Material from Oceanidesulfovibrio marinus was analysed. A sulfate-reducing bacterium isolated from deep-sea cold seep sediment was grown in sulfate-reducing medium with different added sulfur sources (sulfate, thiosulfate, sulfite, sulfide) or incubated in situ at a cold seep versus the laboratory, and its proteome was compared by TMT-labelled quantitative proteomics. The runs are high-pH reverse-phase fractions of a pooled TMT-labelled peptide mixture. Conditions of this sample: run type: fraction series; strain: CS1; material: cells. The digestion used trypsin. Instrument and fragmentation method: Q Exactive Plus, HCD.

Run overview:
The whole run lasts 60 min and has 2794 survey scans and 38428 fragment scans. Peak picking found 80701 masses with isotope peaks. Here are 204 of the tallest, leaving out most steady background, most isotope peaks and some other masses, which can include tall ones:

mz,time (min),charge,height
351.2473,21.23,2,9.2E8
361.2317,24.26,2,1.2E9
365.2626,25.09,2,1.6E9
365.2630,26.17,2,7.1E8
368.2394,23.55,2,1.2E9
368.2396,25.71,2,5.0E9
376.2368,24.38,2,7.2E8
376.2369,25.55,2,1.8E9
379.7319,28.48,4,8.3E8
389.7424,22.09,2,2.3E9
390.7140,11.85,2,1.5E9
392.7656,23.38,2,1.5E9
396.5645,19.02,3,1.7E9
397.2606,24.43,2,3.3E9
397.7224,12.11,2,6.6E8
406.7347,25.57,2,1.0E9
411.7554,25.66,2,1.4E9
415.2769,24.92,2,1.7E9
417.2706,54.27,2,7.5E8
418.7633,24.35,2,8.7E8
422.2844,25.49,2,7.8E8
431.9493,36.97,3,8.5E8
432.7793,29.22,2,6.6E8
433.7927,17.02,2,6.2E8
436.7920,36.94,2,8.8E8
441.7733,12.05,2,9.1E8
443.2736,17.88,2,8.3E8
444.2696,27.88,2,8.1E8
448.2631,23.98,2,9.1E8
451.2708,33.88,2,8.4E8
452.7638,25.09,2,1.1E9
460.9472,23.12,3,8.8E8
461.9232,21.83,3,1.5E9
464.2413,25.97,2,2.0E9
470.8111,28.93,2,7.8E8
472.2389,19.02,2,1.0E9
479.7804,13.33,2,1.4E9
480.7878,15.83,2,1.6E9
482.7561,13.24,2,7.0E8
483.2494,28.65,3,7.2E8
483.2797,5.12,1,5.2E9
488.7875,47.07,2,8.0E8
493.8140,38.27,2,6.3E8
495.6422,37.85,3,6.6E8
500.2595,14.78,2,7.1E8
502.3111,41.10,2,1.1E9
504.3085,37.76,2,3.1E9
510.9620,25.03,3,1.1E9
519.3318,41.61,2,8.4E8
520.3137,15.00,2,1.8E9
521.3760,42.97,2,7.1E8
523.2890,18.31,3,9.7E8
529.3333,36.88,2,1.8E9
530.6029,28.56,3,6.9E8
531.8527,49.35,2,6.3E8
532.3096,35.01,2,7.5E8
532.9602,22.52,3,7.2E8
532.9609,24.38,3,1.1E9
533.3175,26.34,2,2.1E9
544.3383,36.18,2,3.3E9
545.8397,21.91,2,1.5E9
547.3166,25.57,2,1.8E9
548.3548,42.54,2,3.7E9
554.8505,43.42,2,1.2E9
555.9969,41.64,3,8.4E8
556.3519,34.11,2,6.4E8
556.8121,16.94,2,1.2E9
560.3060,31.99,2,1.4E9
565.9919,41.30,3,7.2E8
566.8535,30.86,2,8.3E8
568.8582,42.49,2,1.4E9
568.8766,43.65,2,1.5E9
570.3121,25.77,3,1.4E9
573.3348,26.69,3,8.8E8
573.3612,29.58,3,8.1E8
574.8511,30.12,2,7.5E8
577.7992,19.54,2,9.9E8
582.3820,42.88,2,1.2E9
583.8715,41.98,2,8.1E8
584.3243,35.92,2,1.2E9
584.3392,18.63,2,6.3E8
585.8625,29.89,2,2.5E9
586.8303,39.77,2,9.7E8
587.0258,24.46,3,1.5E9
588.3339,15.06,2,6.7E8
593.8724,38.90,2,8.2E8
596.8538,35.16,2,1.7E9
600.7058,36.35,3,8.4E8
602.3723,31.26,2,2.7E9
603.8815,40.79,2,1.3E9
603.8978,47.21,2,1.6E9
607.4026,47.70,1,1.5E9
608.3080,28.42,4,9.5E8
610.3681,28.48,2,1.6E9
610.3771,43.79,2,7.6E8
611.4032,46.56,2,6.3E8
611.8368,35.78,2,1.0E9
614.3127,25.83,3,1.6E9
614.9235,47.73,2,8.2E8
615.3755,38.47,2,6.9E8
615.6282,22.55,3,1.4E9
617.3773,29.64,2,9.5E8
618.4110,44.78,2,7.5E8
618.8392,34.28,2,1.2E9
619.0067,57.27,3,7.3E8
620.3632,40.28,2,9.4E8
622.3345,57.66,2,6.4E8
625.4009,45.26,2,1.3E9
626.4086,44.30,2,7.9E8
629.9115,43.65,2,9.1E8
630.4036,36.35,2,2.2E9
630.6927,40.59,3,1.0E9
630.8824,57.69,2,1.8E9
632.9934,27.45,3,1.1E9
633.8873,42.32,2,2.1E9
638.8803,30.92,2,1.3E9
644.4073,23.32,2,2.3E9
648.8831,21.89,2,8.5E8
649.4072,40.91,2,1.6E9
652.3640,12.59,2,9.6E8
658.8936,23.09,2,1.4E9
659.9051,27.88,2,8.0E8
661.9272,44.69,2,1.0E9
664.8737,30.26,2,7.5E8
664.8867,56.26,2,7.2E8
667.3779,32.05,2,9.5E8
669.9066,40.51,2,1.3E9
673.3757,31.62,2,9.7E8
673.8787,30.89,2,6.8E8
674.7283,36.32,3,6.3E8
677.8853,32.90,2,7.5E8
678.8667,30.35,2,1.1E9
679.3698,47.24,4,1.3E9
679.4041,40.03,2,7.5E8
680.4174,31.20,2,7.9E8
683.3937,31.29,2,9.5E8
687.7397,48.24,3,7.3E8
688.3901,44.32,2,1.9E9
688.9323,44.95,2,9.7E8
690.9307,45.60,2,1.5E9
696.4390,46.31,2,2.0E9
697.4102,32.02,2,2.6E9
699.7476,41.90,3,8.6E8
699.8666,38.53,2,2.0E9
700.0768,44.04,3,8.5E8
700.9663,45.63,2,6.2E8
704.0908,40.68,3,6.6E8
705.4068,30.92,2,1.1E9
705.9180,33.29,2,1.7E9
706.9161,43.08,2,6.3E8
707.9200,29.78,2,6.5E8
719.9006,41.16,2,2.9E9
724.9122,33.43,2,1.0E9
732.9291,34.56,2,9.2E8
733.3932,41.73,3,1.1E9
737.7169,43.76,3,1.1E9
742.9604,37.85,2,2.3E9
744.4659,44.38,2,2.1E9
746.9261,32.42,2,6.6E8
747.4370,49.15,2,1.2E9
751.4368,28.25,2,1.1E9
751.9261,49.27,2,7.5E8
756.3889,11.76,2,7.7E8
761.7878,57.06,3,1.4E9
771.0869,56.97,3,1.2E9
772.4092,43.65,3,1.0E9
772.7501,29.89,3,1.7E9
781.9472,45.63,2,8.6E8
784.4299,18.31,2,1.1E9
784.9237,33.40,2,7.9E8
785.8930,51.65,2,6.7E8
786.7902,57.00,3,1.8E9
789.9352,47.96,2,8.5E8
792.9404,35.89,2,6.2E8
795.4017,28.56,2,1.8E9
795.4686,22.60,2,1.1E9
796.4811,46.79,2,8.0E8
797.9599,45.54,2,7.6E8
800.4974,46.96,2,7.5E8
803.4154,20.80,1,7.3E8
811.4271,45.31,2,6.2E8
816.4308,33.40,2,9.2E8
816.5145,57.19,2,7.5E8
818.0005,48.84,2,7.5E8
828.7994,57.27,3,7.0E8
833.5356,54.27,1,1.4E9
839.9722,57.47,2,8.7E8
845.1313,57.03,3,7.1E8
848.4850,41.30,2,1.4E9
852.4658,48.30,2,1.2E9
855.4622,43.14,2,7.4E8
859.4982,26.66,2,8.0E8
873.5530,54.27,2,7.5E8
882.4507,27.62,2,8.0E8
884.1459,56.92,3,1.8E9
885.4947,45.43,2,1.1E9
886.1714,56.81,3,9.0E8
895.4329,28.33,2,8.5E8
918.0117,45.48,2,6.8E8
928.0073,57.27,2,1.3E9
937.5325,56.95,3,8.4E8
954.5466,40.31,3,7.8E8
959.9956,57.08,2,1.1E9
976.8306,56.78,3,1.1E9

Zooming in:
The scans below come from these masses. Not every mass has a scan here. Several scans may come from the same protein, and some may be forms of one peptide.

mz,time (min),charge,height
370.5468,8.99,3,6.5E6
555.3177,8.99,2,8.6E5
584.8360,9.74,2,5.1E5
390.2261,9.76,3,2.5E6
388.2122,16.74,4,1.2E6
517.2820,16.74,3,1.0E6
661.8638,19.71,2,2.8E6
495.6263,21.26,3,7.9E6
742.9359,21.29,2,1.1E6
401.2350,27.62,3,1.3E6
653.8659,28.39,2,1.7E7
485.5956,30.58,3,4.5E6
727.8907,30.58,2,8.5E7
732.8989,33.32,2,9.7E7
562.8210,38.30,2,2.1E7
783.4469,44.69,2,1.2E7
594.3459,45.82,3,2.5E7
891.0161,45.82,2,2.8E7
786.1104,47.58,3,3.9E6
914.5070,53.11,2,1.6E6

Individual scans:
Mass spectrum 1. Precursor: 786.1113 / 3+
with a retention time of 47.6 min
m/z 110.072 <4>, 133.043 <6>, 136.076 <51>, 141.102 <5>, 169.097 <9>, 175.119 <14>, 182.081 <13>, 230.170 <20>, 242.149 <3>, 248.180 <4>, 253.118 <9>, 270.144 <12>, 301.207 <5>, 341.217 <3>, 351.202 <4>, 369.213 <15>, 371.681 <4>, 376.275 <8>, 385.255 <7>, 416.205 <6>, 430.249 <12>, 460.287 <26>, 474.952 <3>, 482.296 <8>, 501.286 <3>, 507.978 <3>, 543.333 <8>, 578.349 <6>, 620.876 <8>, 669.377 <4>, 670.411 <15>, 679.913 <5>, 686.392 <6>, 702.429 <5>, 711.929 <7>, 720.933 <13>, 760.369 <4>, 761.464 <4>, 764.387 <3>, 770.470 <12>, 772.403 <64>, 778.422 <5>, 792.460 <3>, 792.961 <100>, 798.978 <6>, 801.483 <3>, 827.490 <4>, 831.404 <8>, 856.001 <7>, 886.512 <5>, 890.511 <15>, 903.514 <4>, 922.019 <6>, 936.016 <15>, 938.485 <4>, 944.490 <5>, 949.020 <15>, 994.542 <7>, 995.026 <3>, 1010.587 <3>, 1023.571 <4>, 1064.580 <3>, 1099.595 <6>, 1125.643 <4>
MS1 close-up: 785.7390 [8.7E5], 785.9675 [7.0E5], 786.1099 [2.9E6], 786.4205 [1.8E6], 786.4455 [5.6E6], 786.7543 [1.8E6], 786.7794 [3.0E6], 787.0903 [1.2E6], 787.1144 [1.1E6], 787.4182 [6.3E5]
Candidates, best first: {"(+229.16)-AEAGVDPEK(+229.16)AELLDALTR": "90%"}
Matched peaks: y1 (175.119), y4 (460.287), y7 (801.483), y10^2 (679.913), y12^2 (792.961), b1 (301.207), b2 (430.249), b3 (501.286), b6 (772.403), b11^2 (778.422), b14^2 (949.020), b9-H2O^2 (669.377), intact tag (230.170)
Probably mixed in: (+229.16)-DEGTQALQYSTTEGFLPLR (3+), giving y3 (385.255), y6 (702.429), b5 (760.369), b6 (831.404), b7 (944.490)

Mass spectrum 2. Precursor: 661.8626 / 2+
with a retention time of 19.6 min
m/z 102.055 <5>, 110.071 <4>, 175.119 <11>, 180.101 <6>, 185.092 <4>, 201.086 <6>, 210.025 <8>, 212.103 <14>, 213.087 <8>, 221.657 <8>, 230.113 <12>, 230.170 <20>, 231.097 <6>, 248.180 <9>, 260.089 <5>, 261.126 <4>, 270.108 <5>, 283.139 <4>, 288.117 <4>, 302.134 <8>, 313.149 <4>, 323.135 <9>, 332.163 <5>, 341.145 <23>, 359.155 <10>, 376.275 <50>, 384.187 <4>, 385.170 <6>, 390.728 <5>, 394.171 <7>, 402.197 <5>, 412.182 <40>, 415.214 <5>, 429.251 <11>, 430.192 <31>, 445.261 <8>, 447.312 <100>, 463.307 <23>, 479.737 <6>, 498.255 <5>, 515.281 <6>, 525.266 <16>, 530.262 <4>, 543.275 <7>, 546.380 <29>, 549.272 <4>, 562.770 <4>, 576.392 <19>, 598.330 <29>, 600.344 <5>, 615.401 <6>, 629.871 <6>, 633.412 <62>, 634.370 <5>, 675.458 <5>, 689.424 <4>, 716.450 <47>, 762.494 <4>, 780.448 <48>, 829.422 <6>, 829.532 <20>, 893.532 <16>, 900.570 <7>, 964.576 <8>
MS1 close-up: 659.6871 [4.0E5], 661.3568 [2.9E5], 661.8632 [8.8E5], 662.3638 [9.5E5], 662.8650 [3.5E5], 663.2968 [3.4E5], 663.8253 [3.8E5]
Candidates, best first: {"AGTEAIM(+15.99)SVAK(+229.16)": "99%"}
Matched peaks: y1 (376.275), y2 (447.312), y3 (546.380), y4 (633.412), y5 (780.448), y5^2 (390.728), y6 (893.532), y7 (964.576), b3 (230.113), b4 (359.155), b5 (430.192), b6 (543.275), y4-H2O (615.401), y5-CH4SO (716.450), y6-CH4SO (829.532), y7-CH4SO (900.570), b3-H2O (212.103), b4-H2O (341.145), b5-H2O (412.182), b6-H2O (525.266), a5 (402.197), a6 (515.281), internal EA (201.086), internal TE-H2O (213.087), internal TE (231.097), internal IM(+15.99) (261.126), internal GTE-H2O (270.108), internal GTE (288.117), internal TEA (302.134), internal AIM(+15.99) (332.163), E immonium (102.055), intact tag (230.170)

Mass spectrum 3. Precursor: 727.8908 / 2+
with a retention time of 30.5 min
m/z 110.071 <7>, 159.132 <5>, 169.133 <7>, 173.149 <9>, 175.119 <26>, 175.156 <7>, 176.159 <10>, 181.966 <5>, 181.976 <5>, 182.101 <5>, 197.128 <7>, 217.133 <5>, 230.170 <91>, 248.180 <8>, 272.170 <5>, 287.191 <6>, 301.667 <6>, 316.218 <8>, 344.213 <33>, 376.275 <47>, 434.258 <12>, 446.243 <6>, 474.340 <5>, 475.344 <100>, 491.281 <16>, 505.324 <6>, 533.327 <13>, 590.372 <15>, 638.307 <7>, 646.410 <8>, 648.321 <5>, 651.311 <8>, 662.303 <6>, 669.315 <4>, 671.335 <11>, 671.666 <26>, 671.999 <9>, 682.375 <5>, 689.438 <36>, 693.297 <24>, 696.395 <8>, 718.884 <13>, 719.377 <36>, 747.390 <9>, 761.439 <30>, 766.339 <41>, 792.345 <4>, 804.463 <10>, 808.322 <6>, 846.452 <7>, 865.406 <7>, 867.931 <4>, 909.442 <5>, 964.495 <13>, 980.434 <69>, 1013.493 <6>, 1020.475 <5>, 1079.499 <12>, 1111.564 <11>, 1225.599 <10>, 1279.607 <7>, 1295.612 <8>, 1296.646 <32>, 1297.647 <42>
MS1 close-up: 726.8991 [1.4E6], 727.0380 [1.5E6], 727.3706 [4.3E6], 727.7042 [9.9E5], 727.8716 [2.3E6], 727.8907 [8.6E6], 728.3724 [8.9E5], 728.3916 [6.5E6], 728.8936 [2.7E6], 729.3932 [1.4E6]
Candidates, best first: {"(+229.16)-NFC(+57.02)DVDVK(+229.16)": "99%"}
Matched peaks: y1 (376.275), y2 (475.344), y3 (590.372), y4 (689.438), y5 (804.463), y6 (964.495), y7 (1111.564), b1 (344.213), b2 (491.281), b3 (651.311), b4 (766.339), b5 (865.406), b6 (980.434), b7 (1079.499), a1 (316.218), parent-H2O^2 (718.884), parent-NH3^2 (719.377), intact tag (230.170)

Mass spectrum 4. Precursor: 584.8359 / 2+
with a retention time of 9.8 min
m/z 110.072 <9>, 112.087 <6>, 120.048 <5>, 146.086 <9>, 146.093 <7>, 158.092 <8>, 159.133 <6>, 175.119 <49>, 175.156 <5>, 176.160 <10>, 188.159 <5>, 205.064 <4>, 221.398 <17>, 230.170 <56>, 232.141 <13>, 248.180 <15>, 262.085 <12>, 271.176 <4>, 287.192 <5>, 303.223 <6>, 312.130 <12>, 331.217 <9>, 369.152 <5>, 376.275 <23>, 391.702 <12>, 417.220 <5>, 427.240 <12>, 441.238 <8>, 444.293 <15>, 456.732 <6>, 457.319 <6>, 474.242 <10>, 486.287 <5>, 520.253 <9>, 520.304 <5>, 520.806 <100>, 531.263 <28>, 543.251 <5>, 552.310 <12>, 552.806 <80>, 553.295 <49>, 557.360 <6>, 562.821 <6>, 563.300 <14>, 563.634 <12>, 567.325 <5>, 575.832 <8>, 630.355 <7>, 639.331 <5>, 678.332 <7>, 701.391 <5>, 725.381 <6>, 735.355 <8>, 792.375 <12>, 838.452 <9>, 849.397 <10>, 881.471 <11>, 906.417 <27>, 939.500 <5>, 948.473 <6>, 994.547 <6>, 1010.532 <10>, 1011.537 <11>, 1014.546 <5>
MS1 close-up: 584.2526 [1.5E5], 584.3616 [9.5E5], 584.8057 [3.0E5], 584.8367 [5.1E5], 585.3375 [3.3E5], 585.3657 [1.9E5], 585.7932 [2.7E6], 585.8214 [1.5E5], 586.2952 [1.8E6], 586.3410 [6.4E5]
Candidates, best first: {"(+229.16)-THAGEGVIR": "99%"}
Matched peaks: y1 (175.119), y4 (444.293), y6 (630.355), y7 (701.391), y8 (838.452), b1 (331.217), b5 (725.381), b6^2 (391.702), b7 (881.471), b7^2 (441.238), b8 (994.547), y1-NH3 (158.092), y2-NH3 (271.176), a1 (303.223), parent-H2O^2 (575.832), H immonium (110.072), R-NH3 immonium (112.087), intact tag (230.170)

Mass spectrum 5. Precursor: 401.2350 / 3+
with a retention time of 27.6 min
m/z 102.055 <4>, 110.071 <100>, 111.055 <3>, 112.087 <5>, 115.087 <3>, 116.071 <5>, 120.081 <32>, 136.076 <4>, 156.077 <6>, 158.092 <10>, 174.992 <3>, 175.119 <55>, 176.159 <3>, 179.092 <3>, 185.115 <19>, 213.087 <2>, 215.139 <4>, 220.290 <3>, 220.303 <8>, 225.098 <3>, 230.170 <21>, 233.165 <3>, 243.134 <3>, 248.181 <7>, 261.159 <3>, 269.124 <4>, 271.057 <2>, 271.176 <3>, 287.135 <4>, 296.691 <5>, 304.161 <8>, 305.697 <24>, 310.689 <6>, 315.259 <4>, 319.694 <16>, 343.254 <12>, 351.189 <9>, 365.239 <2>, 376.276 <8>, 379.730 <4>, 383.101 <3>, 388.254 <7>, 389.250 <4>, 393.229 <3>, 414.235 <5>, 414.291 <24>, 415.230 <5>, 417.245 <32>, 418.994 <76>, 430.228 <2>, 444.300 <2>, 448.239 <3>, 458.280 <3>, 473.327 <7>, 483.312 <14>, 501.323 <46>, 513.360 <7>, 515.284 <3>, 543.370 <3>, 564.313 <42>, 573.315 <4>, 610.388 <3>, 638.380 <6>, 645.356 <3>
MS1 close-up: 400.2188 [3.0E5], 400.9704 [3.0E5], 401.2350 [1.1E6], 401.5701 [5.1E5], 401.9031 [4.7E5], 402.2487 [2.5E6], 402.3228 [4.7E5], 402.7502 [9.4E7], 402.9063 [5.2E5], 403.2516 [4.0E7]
Candidates, best first: {"(+229.16)-LASHFLER": "99%"}
Matched peaks: y1 (175.119), y2 (304.161), y3 (417.245), y4 (564.313), y5^2 (351.189), y7^2 (430.228), b1 (343.254), b2 (414.291), b3 (501.323), b4 (638.380), b4^2 (319.694), b5^2 (393.229), y1-NH3 (158.092), y2-NH3 (287.135), b3-H2O (483.312), b4-H2O^2 (310.689), a1 (315.259), a3 (473.327), a4 (610.388), internal LE-CO (215.139), internal SH (225.098), internal FL-CO (233.165), internal LE (243.134), internal FL (261.159), E immonium (102.055), H immonium (110.071), R-NH3 immonium (112.087), F immonium (120.081), intact tag (230.170)

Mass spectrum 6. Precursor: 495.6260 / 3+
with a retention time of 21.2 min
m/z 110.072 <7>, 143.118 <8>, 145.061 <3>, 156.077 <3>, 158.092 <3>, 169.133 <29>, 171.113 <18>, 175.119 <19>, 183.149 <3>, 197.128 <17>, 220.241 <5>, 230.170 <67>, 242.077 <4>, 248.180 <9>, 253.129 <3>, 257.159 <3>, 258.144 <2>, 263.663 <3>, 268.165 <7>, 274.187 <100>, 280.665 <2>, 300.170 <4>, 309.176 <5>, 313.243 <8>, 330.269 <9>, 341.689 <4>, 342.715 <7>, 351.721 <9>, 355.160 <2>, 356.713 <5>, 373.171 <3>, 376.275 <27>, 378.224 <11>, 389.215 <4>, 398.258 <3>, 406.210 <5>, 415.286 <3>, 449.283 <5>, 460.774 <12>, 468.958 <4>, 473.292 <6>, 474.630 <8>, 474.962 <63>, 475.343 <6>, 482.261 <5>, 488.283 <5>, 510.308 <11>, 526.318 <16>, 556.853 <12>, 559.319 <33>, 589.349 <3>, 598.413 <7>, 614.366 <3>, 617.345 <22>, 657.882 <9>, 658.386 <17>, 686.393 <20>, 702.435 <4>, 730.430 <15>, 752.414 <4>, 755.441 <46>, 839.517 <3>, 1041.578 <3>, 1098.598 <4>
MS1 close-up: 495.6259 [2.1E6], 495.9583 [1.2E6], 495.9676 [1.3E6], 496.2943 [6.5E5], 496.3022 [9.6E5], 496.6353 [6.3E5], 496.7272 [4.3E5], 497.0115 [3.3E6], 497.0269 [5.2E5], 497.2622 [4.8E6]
Candidates, best first: {"LGSDK(+229.16)PVAVDVR": "99%"}
Matched peaks: y1 (175.119), y2 (274.187), y3 (389.215), y4 (488.283), y5 (559.319), y6 (658.386), y7 (755.441), y7^2 (378.224), y8^2 (556.853), y9^2 (614.366), y10^2 (657.882), y11^2 (686.393), b2 (171.113), b3 (258.144), b4 (373.171), b5 (730.430), y1-NH3 (158.092), y2-NH3 (257.159), b4-H2O (355.160), b5-H2O^2 (356.713), a2 (143.118), a5 (702.435), internal GS (145.061), internal PV-CO (169.133), internal PV (197.128), internal PVA (268.165), internal DK(+229.16) (473.292), internal PVAVD (482.261), internal GSDK(+229.16) (617.345), intact tag (230.170)

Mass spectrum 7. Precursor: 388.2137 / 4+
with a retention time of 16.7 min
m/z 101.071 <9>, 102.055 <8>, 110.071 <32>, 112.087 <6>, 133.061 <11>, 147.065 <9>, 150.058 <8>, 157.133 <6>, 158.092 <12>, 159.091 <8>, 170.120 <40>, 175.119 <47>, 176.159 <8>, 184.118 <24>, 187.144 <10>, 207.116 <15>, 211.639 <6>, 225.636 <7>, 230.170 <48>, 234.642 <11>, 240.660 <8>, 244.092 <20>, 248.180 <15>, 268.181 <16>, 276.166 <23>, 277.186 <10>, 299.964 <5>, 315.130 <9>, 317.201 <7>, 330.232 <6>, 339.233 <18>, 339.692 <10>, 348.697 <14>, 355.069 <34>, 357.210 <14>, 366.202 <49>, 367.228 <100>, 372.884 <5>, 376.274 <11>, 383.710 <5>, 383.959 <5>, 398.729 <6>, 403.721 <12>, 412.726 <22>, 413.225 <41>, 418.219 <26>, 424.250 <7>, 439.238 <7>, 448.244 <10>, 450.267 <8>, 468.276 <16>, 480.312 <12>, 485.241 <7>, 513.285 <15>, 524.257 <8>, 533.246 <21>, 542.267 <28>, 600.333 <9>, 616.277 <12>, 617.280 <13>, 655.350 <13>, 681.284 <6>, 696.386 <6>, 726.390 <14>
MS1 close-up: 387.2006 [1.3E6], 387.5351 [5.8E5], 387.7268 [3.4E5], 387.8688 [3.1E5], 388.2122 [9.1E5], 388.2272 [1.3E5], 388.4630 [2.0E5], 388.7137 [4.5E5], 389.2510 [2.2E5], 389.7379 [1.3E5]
Candidates, best first: {"(+229.16)-HTLDQALEHTR": "99%"}
Matched peaks: y1 (175.119), y2 (276.166), y3 (413.225), y3^2 (207.116), y4 (542.267), y5 (655.350), y6 (726.390), y8^2 (485.241), b1 (367.228), b1^2 (184.118), b2 (468.276), b2^2 (234.642), b4 (696.386), b4^2 (348.697), b5^2 (412.726), b6^2 (448.244), y1-NH3 (158.092), y4-H2O (524.257), b2-H2O (450.267), b2-H2O^2 (225.636), b4-H2O^2 (339.692), b5-H2O^2 (403.721), b6-H2O^2 (439.238), a1 (339.233), parent-H2O^4 (383.710), parent-NH3^4 (383.959), internal DQ (244.092), internal DQA (315.130), Q immonium (101.071), E immonium (102.055), H immonium (110.071), R-NH3 immonium (112.087), intact tag (230.170)

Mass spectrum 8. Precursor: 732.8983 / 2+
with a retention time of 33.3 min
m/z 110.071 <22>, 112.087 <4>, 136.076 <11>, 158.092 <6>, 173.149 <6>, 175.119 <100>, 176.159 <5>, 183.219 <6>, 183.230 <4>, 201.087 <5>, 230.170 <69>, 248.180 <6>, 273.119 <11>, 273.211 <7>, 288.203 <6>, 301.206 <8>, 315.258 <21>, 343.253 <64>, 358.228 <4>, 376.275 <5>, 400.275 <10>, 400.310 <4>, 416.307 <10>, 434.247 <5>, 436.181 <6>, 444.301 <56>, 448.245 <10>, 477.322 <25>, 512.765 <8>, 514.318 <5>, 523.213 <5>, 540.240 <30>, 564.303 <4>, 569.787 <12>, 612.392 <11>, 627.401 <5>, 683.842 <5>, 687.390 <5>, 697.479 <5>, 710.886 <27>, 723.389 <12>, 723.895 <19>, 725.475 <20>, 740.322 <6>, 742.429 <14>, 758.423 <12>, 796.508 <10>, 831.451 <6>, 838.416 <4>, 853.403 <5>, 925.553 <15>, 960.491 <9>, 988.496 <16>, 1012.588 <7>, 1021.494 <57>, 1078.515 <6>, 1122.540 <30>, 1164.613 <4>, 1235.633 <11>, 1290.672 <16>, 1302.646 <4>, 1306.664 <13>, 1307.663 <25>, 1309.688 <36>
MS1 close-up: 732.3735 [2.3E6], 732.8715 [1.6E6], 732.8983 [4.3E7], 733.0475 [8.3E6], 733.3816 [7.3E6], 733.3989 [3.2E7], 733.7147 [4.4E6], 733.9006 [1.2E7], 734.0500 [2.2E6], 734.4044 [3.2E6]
Candidates, best first: {"(+229.16)-LTPAIAESYDR": "99%"}
Matched peaks: y1 (175.119), y4 (540.240), y6 (740.322), y7 (853.403), y9 (1021.494), y10 (1122.540), b1 (343.253), b2 (444.301), b4 (612.392), b5 (725.475), b6 (796.508), b7 (925.553), b8 (1012.588), b10 (1290.672), y1-NH3 (158.092), y2-NH3 (273.119), y3-NH3 (436.181), y4-NH3 (523.213), a1 (315.258), a2 (416.307), a5 (697.479), parent-H2O^2 (723.895), internal AE (201.087), R-NH3 immonium (112.087), Y immonium (136.076), intact tag (230.170)

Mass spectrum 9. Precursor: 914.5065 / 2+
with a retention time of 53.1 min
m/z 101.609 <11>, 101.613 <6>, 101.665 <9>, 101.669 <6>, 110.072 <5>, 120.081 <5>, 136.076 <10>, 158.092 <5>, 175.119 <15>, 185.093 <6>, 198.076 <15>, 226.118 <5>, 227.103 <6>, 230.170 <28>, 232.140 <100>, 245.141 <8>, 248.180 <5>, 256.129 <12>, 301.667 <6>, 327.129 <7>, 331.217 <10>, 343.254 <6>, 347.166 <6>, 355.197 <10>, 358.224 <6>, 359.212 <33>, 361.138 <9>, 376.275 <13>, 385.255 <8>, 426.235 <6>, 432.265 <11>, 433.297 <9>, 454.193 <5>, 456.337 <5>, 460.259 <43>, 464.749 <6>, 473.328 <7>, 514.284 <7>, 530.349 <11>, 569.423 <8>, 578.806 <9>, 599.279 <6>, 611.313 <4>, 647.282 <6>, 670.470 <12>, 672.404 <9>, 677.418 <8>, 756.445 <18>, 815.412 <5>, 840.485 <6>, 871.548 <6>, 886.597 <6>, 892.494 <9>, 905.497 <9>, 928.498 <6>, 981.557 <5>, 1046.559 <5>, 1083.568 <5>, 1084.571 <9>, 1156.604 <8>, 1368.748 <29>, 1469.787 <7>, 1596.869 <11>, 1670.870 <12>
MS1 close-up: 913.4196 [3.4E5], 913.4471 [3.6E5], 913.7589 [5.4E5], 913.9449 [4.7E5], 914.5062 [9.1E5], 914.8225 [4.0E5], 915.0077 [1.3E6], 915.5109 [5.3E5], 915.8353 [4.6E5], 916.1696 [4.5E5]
Candidates, best first: {"(+229.16)-ETPGSNIVELVIDGR": "99%"}
Matched peaks: y1 (175.119), y2 (232.140), y3 (347.166), y6 (672.404), y14 (1469.787), b1 (359.212), b2 (460.259), b6 (815.412), b7 (928.498), b9 (1156.604), b11 (1368.748), b13 (1596.869), y1-NH3 (158.092), a1 (331.217), a2 (432.265), parent-H2O^2 (905.497), internal TPG (256.129), intact tag (230.170)

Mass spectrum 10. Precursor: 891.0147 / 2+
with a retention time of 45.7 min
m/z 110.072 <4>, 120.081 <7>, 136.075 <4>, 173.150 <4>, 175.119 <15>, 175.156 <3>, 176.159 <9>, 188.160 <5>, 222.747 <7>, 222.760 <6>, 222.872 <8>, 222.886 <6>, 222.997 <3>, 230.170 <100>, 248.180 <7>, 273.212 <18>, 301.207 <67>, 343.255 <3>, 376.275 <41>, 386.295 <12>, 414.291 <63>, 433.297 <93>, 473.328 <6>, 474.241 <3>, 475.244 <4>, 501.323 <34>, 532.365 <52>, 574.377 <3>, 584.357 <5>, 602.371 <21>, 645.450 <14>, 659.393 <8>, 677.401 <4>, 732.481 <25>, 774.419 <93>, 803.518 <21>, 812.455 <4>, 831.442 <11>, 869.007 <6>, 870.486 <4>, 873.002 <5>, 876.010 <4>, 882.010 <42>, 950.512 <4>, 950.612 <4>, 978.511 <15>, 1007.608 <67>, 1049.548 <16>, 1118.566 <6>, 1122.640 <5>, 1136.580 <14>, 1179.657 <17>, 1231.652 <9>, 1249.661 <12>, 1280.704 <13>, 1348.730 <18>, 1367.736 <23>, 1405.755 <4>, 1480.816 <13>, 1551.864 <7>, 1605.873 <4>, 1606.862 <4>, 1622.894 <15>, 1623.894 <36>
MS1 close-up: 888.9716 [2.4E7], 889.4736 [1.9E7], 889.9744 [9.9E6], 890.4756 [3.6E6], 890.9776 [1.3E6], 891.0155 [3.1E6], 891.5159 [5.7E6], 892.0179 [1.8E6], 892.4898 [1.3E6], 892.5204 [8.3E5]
Candidates, best first: {"(+229.16)-ALSTGDGFASIVGK(+229.16)": "99%"}
Matched peaks: y1 (376.275), y2 (433.297), y3 (532.365), y4 (645.450), y5 (732.481), y6 (803.518), y8 (1007.608), y9 (1122.640), y10 (1179.657), y11 (1280.704), y12 (1367.736), y13 (1480.816), b1 (301.207), b2 (414.291), b3 (501.323), b4 (602.371), b5 (659.393), b6 (774.419), b7 (831.442), b8 (978.511), b9 (1049.548), b10 (1136.580), b11 (1249.661), b12 (1348.730), b13 (1405.755), b4-H2O (584.357), b10-H2O (1118.566), b11-H2O (1231.652), a1 (273.212), a2 (386.295), a3 (473.328), a4 (574.377), a8 (950.512), parent-H2O^2 (882.010), F immonium (120.081), intact tag (230.170)

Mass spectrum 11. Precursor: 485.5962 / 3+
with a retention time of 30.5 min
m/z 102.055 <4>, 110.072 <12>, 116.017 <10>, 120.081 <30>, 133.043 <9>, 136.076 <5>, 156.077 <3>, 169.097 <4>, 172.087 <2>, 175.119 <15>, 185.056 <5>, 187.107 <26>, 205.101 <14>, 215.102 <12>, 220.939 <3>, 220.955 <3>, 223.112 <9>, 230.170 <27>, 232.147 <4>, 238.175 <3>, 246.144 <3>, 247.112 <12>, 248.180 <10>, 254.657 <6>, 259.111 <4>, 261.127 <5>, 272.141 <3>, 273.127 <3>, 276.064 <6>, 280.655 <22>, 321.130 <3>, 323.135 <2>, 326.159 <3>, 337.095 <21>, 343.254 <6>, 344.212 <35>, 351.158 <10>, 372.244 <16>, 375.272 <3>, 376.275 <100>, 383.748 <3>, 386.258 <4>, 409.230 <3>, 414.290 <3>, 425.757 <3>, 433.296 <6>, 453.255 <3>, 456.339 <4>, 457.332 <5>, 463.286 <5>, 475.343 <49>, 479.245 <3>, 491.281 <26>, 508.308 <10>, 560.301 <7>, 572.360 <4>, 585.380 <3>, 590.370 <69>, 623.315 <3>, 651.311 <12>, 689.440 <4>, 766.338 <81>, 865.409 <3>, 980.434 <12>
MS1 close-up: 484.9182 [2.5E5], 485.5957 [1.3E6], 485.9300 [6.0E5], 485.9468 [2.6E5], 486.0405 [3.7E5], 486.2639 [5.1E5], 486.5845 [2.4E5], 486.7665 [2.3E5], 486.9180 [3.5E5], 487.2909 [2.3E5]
Same neutral mass as scan 3, at another charge and at about the same time. The peaks in common include scan 3's b3, b4, b5, b6, y1, y2, y3 and y4.
Candidates, best first: {"(+229.16)-NFC(+57.02)DVDVK(+229.16)": "99%"}
Matched peaks: y1 (376.275), y2 (475.343), y2^2 (238.175), y3 (590.370), y4 (689.440), b1 (344.212), b2 (491.281), b3 (651.311), b4 (766.338), b5 (865.409), b6 (980.434), y2-H2O (457.332), y3-H2O (572.360), a2 (463.286), a3 (623.315), internal DV-CO (187.107), internal DV (215.102), internal C(+57.02)D (276.064), F immonium (120.081), C(cam) immonium (133.043), intact tag (230.170)

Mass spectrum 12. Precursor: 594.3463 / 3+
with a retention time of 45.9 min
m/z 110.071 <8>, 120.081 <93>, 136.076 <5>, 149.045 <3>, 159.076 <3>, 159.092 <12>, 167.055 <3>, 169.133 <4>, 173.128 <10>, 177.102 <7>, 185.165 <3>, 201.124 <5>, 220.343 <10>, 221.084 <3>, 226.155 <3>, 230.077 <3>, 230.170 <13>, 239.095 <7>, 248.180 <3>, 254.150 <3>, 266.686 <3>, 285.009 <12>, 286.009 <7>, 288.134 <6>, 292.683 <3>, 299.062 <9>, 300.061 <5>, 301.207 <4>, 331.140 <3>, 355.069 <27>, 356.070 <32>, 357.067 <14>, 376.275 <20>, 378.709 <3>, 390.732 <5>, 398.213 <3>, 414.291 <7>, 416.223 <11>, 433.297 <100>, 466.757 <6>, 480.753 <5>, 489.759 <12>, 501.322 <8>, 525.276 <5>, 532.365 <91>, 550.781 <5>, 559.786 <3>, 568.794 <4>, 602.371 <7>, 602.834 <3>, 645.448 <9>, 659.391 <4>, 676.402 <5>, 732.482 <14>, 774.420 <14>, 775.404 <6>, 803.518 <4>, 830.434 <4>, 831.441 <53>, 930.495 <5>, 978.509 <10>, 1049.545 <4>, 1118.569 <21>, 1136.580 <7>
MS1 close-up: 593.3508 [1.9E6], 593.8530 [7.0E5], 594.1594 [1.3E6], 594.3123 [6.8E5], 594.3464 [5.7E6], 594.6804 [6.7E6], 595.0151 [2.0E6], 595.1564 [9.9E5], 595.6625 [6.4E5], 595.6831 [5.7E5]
The same neutral mass as scan 10, in a different charge state and at about the same time. Shared peaks include scan 10's b9, b10, y1, y2, y3, y4, y5 and y6.
Candidates, best first: {"(+229.16)-ALSTGDGFASIVGK(+229.16)": "99%"}
Matched peaks: y1 (376.275), y2 (433.297), y3 (532.365), y3^2 (266.686), y4 (645.448), y5 (732.482), y6 (803.518), b1 (301.207), b2 (414.291), b3 (501.322), b4 (602.371), b5 (659.391), b6 (774.420), b7 (831.441), b8 (978.509), b9 (1049.545), b10 (1136.580), b10-H2O (1118.569), internal TG (159.076), internal LS-CO (173.128), internal LS (201.124), internal GDG (230.077), F immonium (120.081), intact tag (230.170)

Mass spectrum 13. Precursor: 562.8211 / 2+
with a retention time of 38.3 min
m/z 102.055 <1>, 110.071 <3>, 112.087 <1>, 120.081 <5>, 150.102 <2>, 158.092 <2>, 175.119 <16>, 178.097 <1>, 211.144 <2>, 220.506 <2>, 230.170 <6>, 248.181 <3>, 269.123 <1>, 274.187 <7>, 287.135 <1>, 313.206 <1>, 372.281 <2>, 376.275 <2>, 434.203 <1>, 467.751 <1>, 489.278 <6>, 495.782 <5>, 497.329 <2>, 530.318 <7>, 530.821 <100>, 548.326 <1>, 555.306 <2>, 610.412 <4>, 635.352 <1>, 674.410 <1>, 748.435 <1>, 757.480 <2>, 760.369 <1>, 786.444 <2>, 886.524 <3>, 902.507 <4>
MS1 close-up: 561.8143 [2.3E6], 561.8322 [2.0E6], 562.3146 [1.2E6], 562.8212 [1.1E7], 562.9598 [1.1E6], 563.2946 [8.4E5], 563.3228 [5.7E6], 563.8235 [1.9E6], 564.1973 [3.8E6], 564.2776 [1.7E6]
Candidates, best first: {"(+229.16)-M(+15.99)LALFER": "90%"}
Matched peaks: y1 (175.119), y5 (635.352), y6 (748.435), b4 (674.410), y1-NH3 (158.092), y2-NH3 (287.135), y3-NH3 (434.203), b3-CH4SO (497.329), b4-CH4SO (610.412), b5-CH4SO (757.480), b6-CH4SO (886.524), parent-CH4SO^2 (530.821), E immonium (102.055), R-NH3 immonium (112.087), F immonium (120.081), intact tag (230.170)

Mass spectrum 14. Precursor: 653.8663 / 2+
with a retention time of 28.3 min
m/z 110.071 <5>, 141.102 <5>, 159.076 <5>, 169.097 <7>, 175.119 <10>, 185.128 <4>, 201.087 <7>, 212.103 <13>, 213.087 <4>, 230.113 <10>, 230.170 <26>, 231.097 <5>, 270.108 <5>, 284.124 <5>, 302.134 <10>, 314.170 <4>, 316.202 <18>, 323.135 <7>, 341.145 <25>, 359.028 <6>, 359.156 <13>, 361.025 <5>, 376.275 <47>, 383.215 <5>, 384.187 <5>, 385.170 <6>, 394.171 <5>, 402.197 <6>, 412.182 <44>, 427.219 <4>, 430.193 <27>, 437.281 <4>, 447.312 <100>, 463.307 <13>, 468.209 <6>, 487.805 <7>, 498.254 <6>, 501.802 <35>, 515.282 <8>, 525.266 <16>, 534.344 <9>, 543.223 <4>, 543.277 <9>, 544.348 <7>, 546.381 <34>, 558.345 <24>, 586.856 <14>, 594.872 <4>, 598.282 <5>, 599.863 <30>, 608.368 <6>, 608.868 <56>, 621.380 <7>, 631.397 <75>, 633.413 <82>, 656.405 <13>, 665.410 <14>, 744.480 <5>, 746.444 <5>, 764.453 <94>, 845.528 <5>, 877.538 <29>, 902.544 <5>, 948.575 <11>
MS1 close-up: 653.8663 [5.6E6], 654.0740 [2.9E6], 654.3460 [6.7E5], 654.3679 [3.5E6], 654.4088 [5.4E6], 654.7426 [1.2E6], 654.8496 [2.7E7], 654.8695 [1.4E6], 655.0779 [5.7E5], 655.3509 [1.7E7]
Relative to scan 2, the neutral mass is about 15.99 Da lighter. Recurring here: that scan's b3, b4, b5, b6, y1, y2, y3 and y4. Shifted by that mass: that scan's y5 to 764.453, y6 to 877.538, y7 to 948.575.
Candidates, best first: {"AGTEAIMSVAK(+229.16)": "99%"}
Matched peaks: y1 (376.275), y2 (447.312), y3 (546.381), y4 (633.413), y5 (764.453), y6 (877.538), y7 (948.575), b3 (230.113), b4 (359.156), b5 (430.193), b6 (543.277), y5-H2O (746.444), b3-H2O (212.103), b4-H2O (341.145), b5-H2O (412.182), b6-H2O (525.266), a5 (402.197), a6 (515.282), internal GT (159.076), internal AI (185.128), internal EA (201.087), internal TE-H2O (213.087), internal TE (231.097), internal TEA-H2O (284.124), internal TEA (302.134), internal EAI (314.170), intact tag (230.170)

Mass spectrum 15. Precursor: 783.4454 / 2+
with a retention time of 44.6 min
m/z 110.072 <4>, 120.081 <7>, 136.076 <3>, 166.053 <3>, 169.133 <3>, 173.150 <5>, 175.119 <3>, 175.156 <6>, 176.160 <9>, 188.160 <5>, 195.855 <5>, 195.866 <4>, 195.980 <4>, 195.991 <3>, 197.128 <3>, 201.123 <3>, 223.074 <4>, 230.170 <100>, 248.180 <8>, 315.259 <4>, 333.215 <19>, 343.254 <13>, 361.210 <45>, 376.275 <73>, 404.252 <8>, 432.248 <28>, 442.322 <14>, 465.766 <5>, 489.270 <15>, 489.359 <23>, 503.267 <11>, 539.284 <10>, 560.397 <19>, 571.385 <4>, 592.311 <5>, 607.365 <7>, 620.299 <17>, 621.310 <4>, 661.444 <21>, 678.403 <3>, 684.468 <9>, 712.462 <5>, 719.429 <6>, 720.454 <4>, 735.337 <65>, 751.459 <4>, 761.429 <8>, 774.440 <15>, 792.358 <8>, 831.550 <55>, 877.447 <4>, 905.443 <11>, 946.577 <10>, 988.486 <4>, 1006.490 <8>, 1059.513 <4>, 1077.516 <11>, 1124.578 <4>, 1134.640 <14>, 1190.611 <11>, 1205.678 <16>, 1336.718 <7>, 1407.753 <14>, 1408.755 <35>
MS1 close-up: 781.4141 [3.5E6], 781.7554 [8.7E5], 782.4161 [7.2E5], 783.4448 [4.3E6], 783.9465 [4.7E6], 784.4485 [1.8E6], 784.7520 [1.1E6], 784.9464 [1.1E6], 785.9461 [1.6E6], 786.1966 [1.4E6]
Candidates, best first: {"(+229.16)-MAGMDGLTALK(+229.16)": "99%"}
Matched peaks: y1 (376.275), y2 (489.359), y3 (560.397), y4 (661.444), y6 (831.550), y7 (946.577), y9 (1134.640), y10 (1205.678), b1 (361.210), b2 (432.248), b3 (489.270), b5 (735.337), b6 (792.358), b7 (905.443), b8 (1006.490), b10 (1190.611), b8-H2O (988.486), b9-H2O (1059.513), a1 (333.215), a2 (404.252), a7 (877.447), parent-H2O^2 (774.440), intact tag (230.170)

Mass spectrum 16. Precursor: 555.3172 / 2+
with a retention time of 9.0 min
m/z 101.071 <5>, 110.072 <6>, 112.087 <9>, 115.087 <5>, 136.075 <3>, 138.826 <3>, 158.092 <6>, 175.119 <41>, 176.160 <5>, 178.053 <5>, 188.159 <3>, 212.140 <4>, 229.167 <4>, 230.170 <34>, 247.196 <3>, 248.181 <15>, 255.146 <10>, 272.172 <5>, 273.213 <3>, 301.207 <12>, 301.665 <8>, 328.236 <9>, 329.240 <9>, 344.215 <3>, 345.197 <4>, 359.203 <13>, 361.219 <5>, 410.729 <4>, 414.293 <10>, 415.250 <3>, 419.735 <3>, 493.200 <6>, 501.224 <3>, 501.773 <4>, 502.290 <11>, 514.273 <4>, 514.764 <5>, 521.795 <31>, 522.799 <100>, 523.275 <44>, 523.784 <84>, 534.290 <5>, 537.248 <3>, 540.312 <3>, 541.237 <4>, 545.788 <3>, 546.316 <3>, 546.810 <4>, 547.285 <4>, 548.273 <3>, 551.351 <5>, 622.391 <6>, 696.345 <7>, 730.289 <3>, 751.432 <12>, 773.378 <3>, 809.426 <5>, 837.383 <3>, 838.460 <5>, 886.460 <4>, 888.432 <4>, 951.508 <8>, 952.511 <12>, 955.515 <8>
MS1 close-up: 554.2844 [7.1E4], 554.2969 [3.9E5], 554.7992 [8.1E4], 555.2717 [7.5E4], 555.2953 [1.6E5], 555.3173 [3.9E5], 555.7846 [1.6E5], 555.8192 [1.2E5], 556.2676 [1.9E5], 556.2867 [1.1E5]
Candidates, best first: {"(+229.16)-AIHAESPR": "99%"}
Matched peaks: y1 (175.119), y2 (272.172), y3 (359.203), y6 (696.345), y7 (809.426), b1 (301.207), b2 (414.293), b3 (551.351), b4 (622.391), b5 (751.432), b6 (838.460), b6^2 (419.735), y1-NH3 (158.092), y2-NH3 (255.146), b6-H2O^2 (410.729), a1 (273.213), parent-H2O^2 (546.316), parent-NH3^2 (546.810), H immonium (110.072), R-NH3 immonium (112.087), intact tag (230.170)

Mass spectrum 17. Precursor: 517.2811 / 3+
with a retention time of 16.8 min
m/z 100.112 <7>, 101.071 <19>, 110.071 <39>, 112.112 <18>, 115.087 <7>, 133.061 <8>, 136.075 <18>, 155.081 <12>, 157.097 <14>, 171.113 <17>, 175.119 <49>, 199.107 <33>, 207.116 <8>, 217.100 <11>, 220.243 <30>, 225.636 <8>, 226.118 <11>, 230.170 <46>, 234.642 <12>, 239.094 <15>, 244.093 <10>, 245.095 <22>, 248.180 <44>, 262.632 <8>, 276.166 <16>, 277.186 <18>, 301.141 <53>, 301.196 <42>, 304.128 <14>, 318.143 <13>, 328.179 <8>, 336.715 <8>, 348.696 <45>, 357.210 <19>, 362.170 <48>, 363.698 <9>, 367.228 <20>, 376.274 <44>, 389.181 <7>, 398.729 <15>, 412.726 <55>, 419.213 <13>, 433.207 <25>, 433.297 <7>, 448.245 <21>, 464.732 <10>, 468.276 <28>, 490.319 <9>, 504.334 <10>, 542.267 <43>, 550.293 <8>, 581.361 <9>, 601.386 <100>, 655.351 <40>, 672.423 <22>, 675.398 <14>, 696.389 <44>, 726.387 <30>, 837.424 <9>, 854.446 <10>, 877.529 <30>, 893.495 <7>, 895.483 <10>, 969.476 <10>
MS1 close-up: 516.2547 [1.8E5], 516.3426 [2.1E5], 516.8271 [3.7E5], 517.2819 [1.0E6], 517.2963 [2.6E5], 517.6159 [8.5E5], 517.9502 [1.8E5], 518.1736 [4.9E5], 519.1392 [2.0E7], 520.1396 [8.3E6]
The same neutral mass as scan 7, in a different charge state and at about the same time. The peaks in common include that scan's b5^2, b6^2, y1, y2, y3^2, y4, y5 and y6.
Candidates, best first: {"(+229.16)-HTLDQALEHTR": "99%"}
Matched peaks: y1 (175.119), y2 (276.166), y3^2 (207.116), y4 (542.267), y5 (655.351), y5^2 (328.179), y6 (726.387), y6^2 (363.698), y7 (854.446), y8 (969.476), b1 (367.228), b2 (468.276), b2^2 (234.642), b3 (581.361), b4 (696.389), b4^2 (348.696), b5^2 (412.726), b6 (895.483), b6^2 (448.245), y4-H2O^2 (262.632), y7-NH3 (837.424), y7-NH3^2 (419.213), b2-H2O^2 (225.636), Q immonium (101.071), H immonium (110.071), intact tag (230.170)

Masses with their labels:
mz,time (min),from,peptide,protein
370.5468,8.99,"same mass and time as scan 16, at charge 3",(+229.16)-AIHAESPR,Sigma-54-dependent Fis family transcriptional regulator (A0ABX6NHK0)
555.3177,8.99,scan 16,(+229.16)-AIHAESPR,Sigma-54-dependent Fis family transcriptional regulator (A0ABX6NHK0)
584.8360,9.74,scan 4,(+229.16)-THAGEGVIR,Sigma-54-dependent Fis family transcriptional regulator (A0A6P1ZEE8)
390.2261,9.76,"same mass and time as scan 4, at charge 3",(+229.16)-THAGEGVIR,Sigma-54-dependent Fis family transcriptional regulator (A0A6P1ZEE8)
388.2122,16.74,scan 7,(+229.16)-HTLDQALEHTR,Sigma-54-dependent Fis family transcriptional regulator (A0ABX6NHK0)
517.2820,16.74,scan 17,(+229.16)-HTLDQALEHTR,Sigma-54-dependent Fis family transcriptional regulator (A0ABX6NHK0)
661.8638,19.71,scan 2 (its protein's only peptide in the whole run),AGTEAIM(+15.99)SVAK(+229.16),Menaquinol oxidoreductase (A0A6P1ZGE3) (rests on one peptide)
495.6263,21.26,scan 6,LGSDK(+229.16)PVAVDVR,Sigma-54-dependent Fis family transcriptional regulator (A0ABX6NHK0)
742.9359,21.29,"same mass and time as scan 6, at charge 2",LGSDK(+229.16)PVAVDVR,Sigma-54-dependent Fis family transcriptional regulator (A0ABX6NHK0)
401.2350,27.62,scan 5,(+229.16)-LASHFLER,Sigma-54-dependent Fis family transcriptional regulator (A0ABX6NHK0)
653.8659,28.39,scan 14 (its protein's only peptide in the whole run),AGTEAIMSVAK(+229.16),Menaquinol oxidoreductase (A0A6P1ZGE3) (rests on one peptide)
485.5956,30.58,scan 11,(+229.16)-NFC(+57.02)DVDVK(+229.16),Phosphoesterase (A0A6P1ZMM7)
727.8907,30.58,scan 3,(+229.16)-NFC(+57.02)DVDVK(+229.16),Phosphoesterase (A0A6P1ZMM7)
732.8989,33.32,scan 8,(+229.16)-LTPAIAESYDR,Phosphoesterase (A0A6P1ZMM7)
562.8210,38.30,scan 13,(+229.16)-M(+15.99)LALFER,Phosphoesterase (A0A6P1ZMM7)
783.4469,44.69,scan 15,(+229.16)-MAGMDGLTALK(+229.16),Sigma-54-dependent Fis family transcriptional regulator (A0ABX6NHK0)
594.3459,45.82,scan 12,(+229.16)-ALSTGDGFASIVGK(+229.16),Sigma-54-dependent Fis family transcriptional regulator (A0ABX6NHK0)
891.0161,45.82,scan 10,(+229.16)-ALSTGDGFASIVGK(+229.16),Sigma-54-dependent Fis family transcriptional regulator (A0ABX6NHK0)
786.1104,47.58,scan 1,(+229.16)-AEAGVDPEK(+229.16)AELLDALTR,Sigma-54-dependent Fis family transcriptional regulator (A0A6P1ZEE8)
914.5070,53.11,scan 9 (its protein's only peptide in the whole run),(+229.16)-ETPGSNIVELVIDGR,STAS/SEC14 domain-containing protein (A0A6P1ZAW5) (rests on one peptide)

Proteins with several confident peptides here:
- Scans 1 and 4: 2 peptides of Sigma-54-dependent Fis family transcriptional regulator (DQK91_18050, A0A6P1ZEE8). These scans cover residues 379-387 and 424-441 of its 477 residues.
- Scans 3, 8, 11 and 13: 3 peptides of Phosphoesterase (DQK91_03135, A0A6P1ZMM7). These scans cover residues 14-20, 79-89 and 174-181 of its 326 residues.
- Scans 5, 6, 7, 10, 12, 15, 16 and 17: 6 peptides of Sigma-54-dependent Fis family transcriptional regulator (E8L03_14755, A0ABX6NHK0). These scans cover residues 55-65, 111-121, 132-145, 182-189, 266-277 and 323-330 of its 449 residues.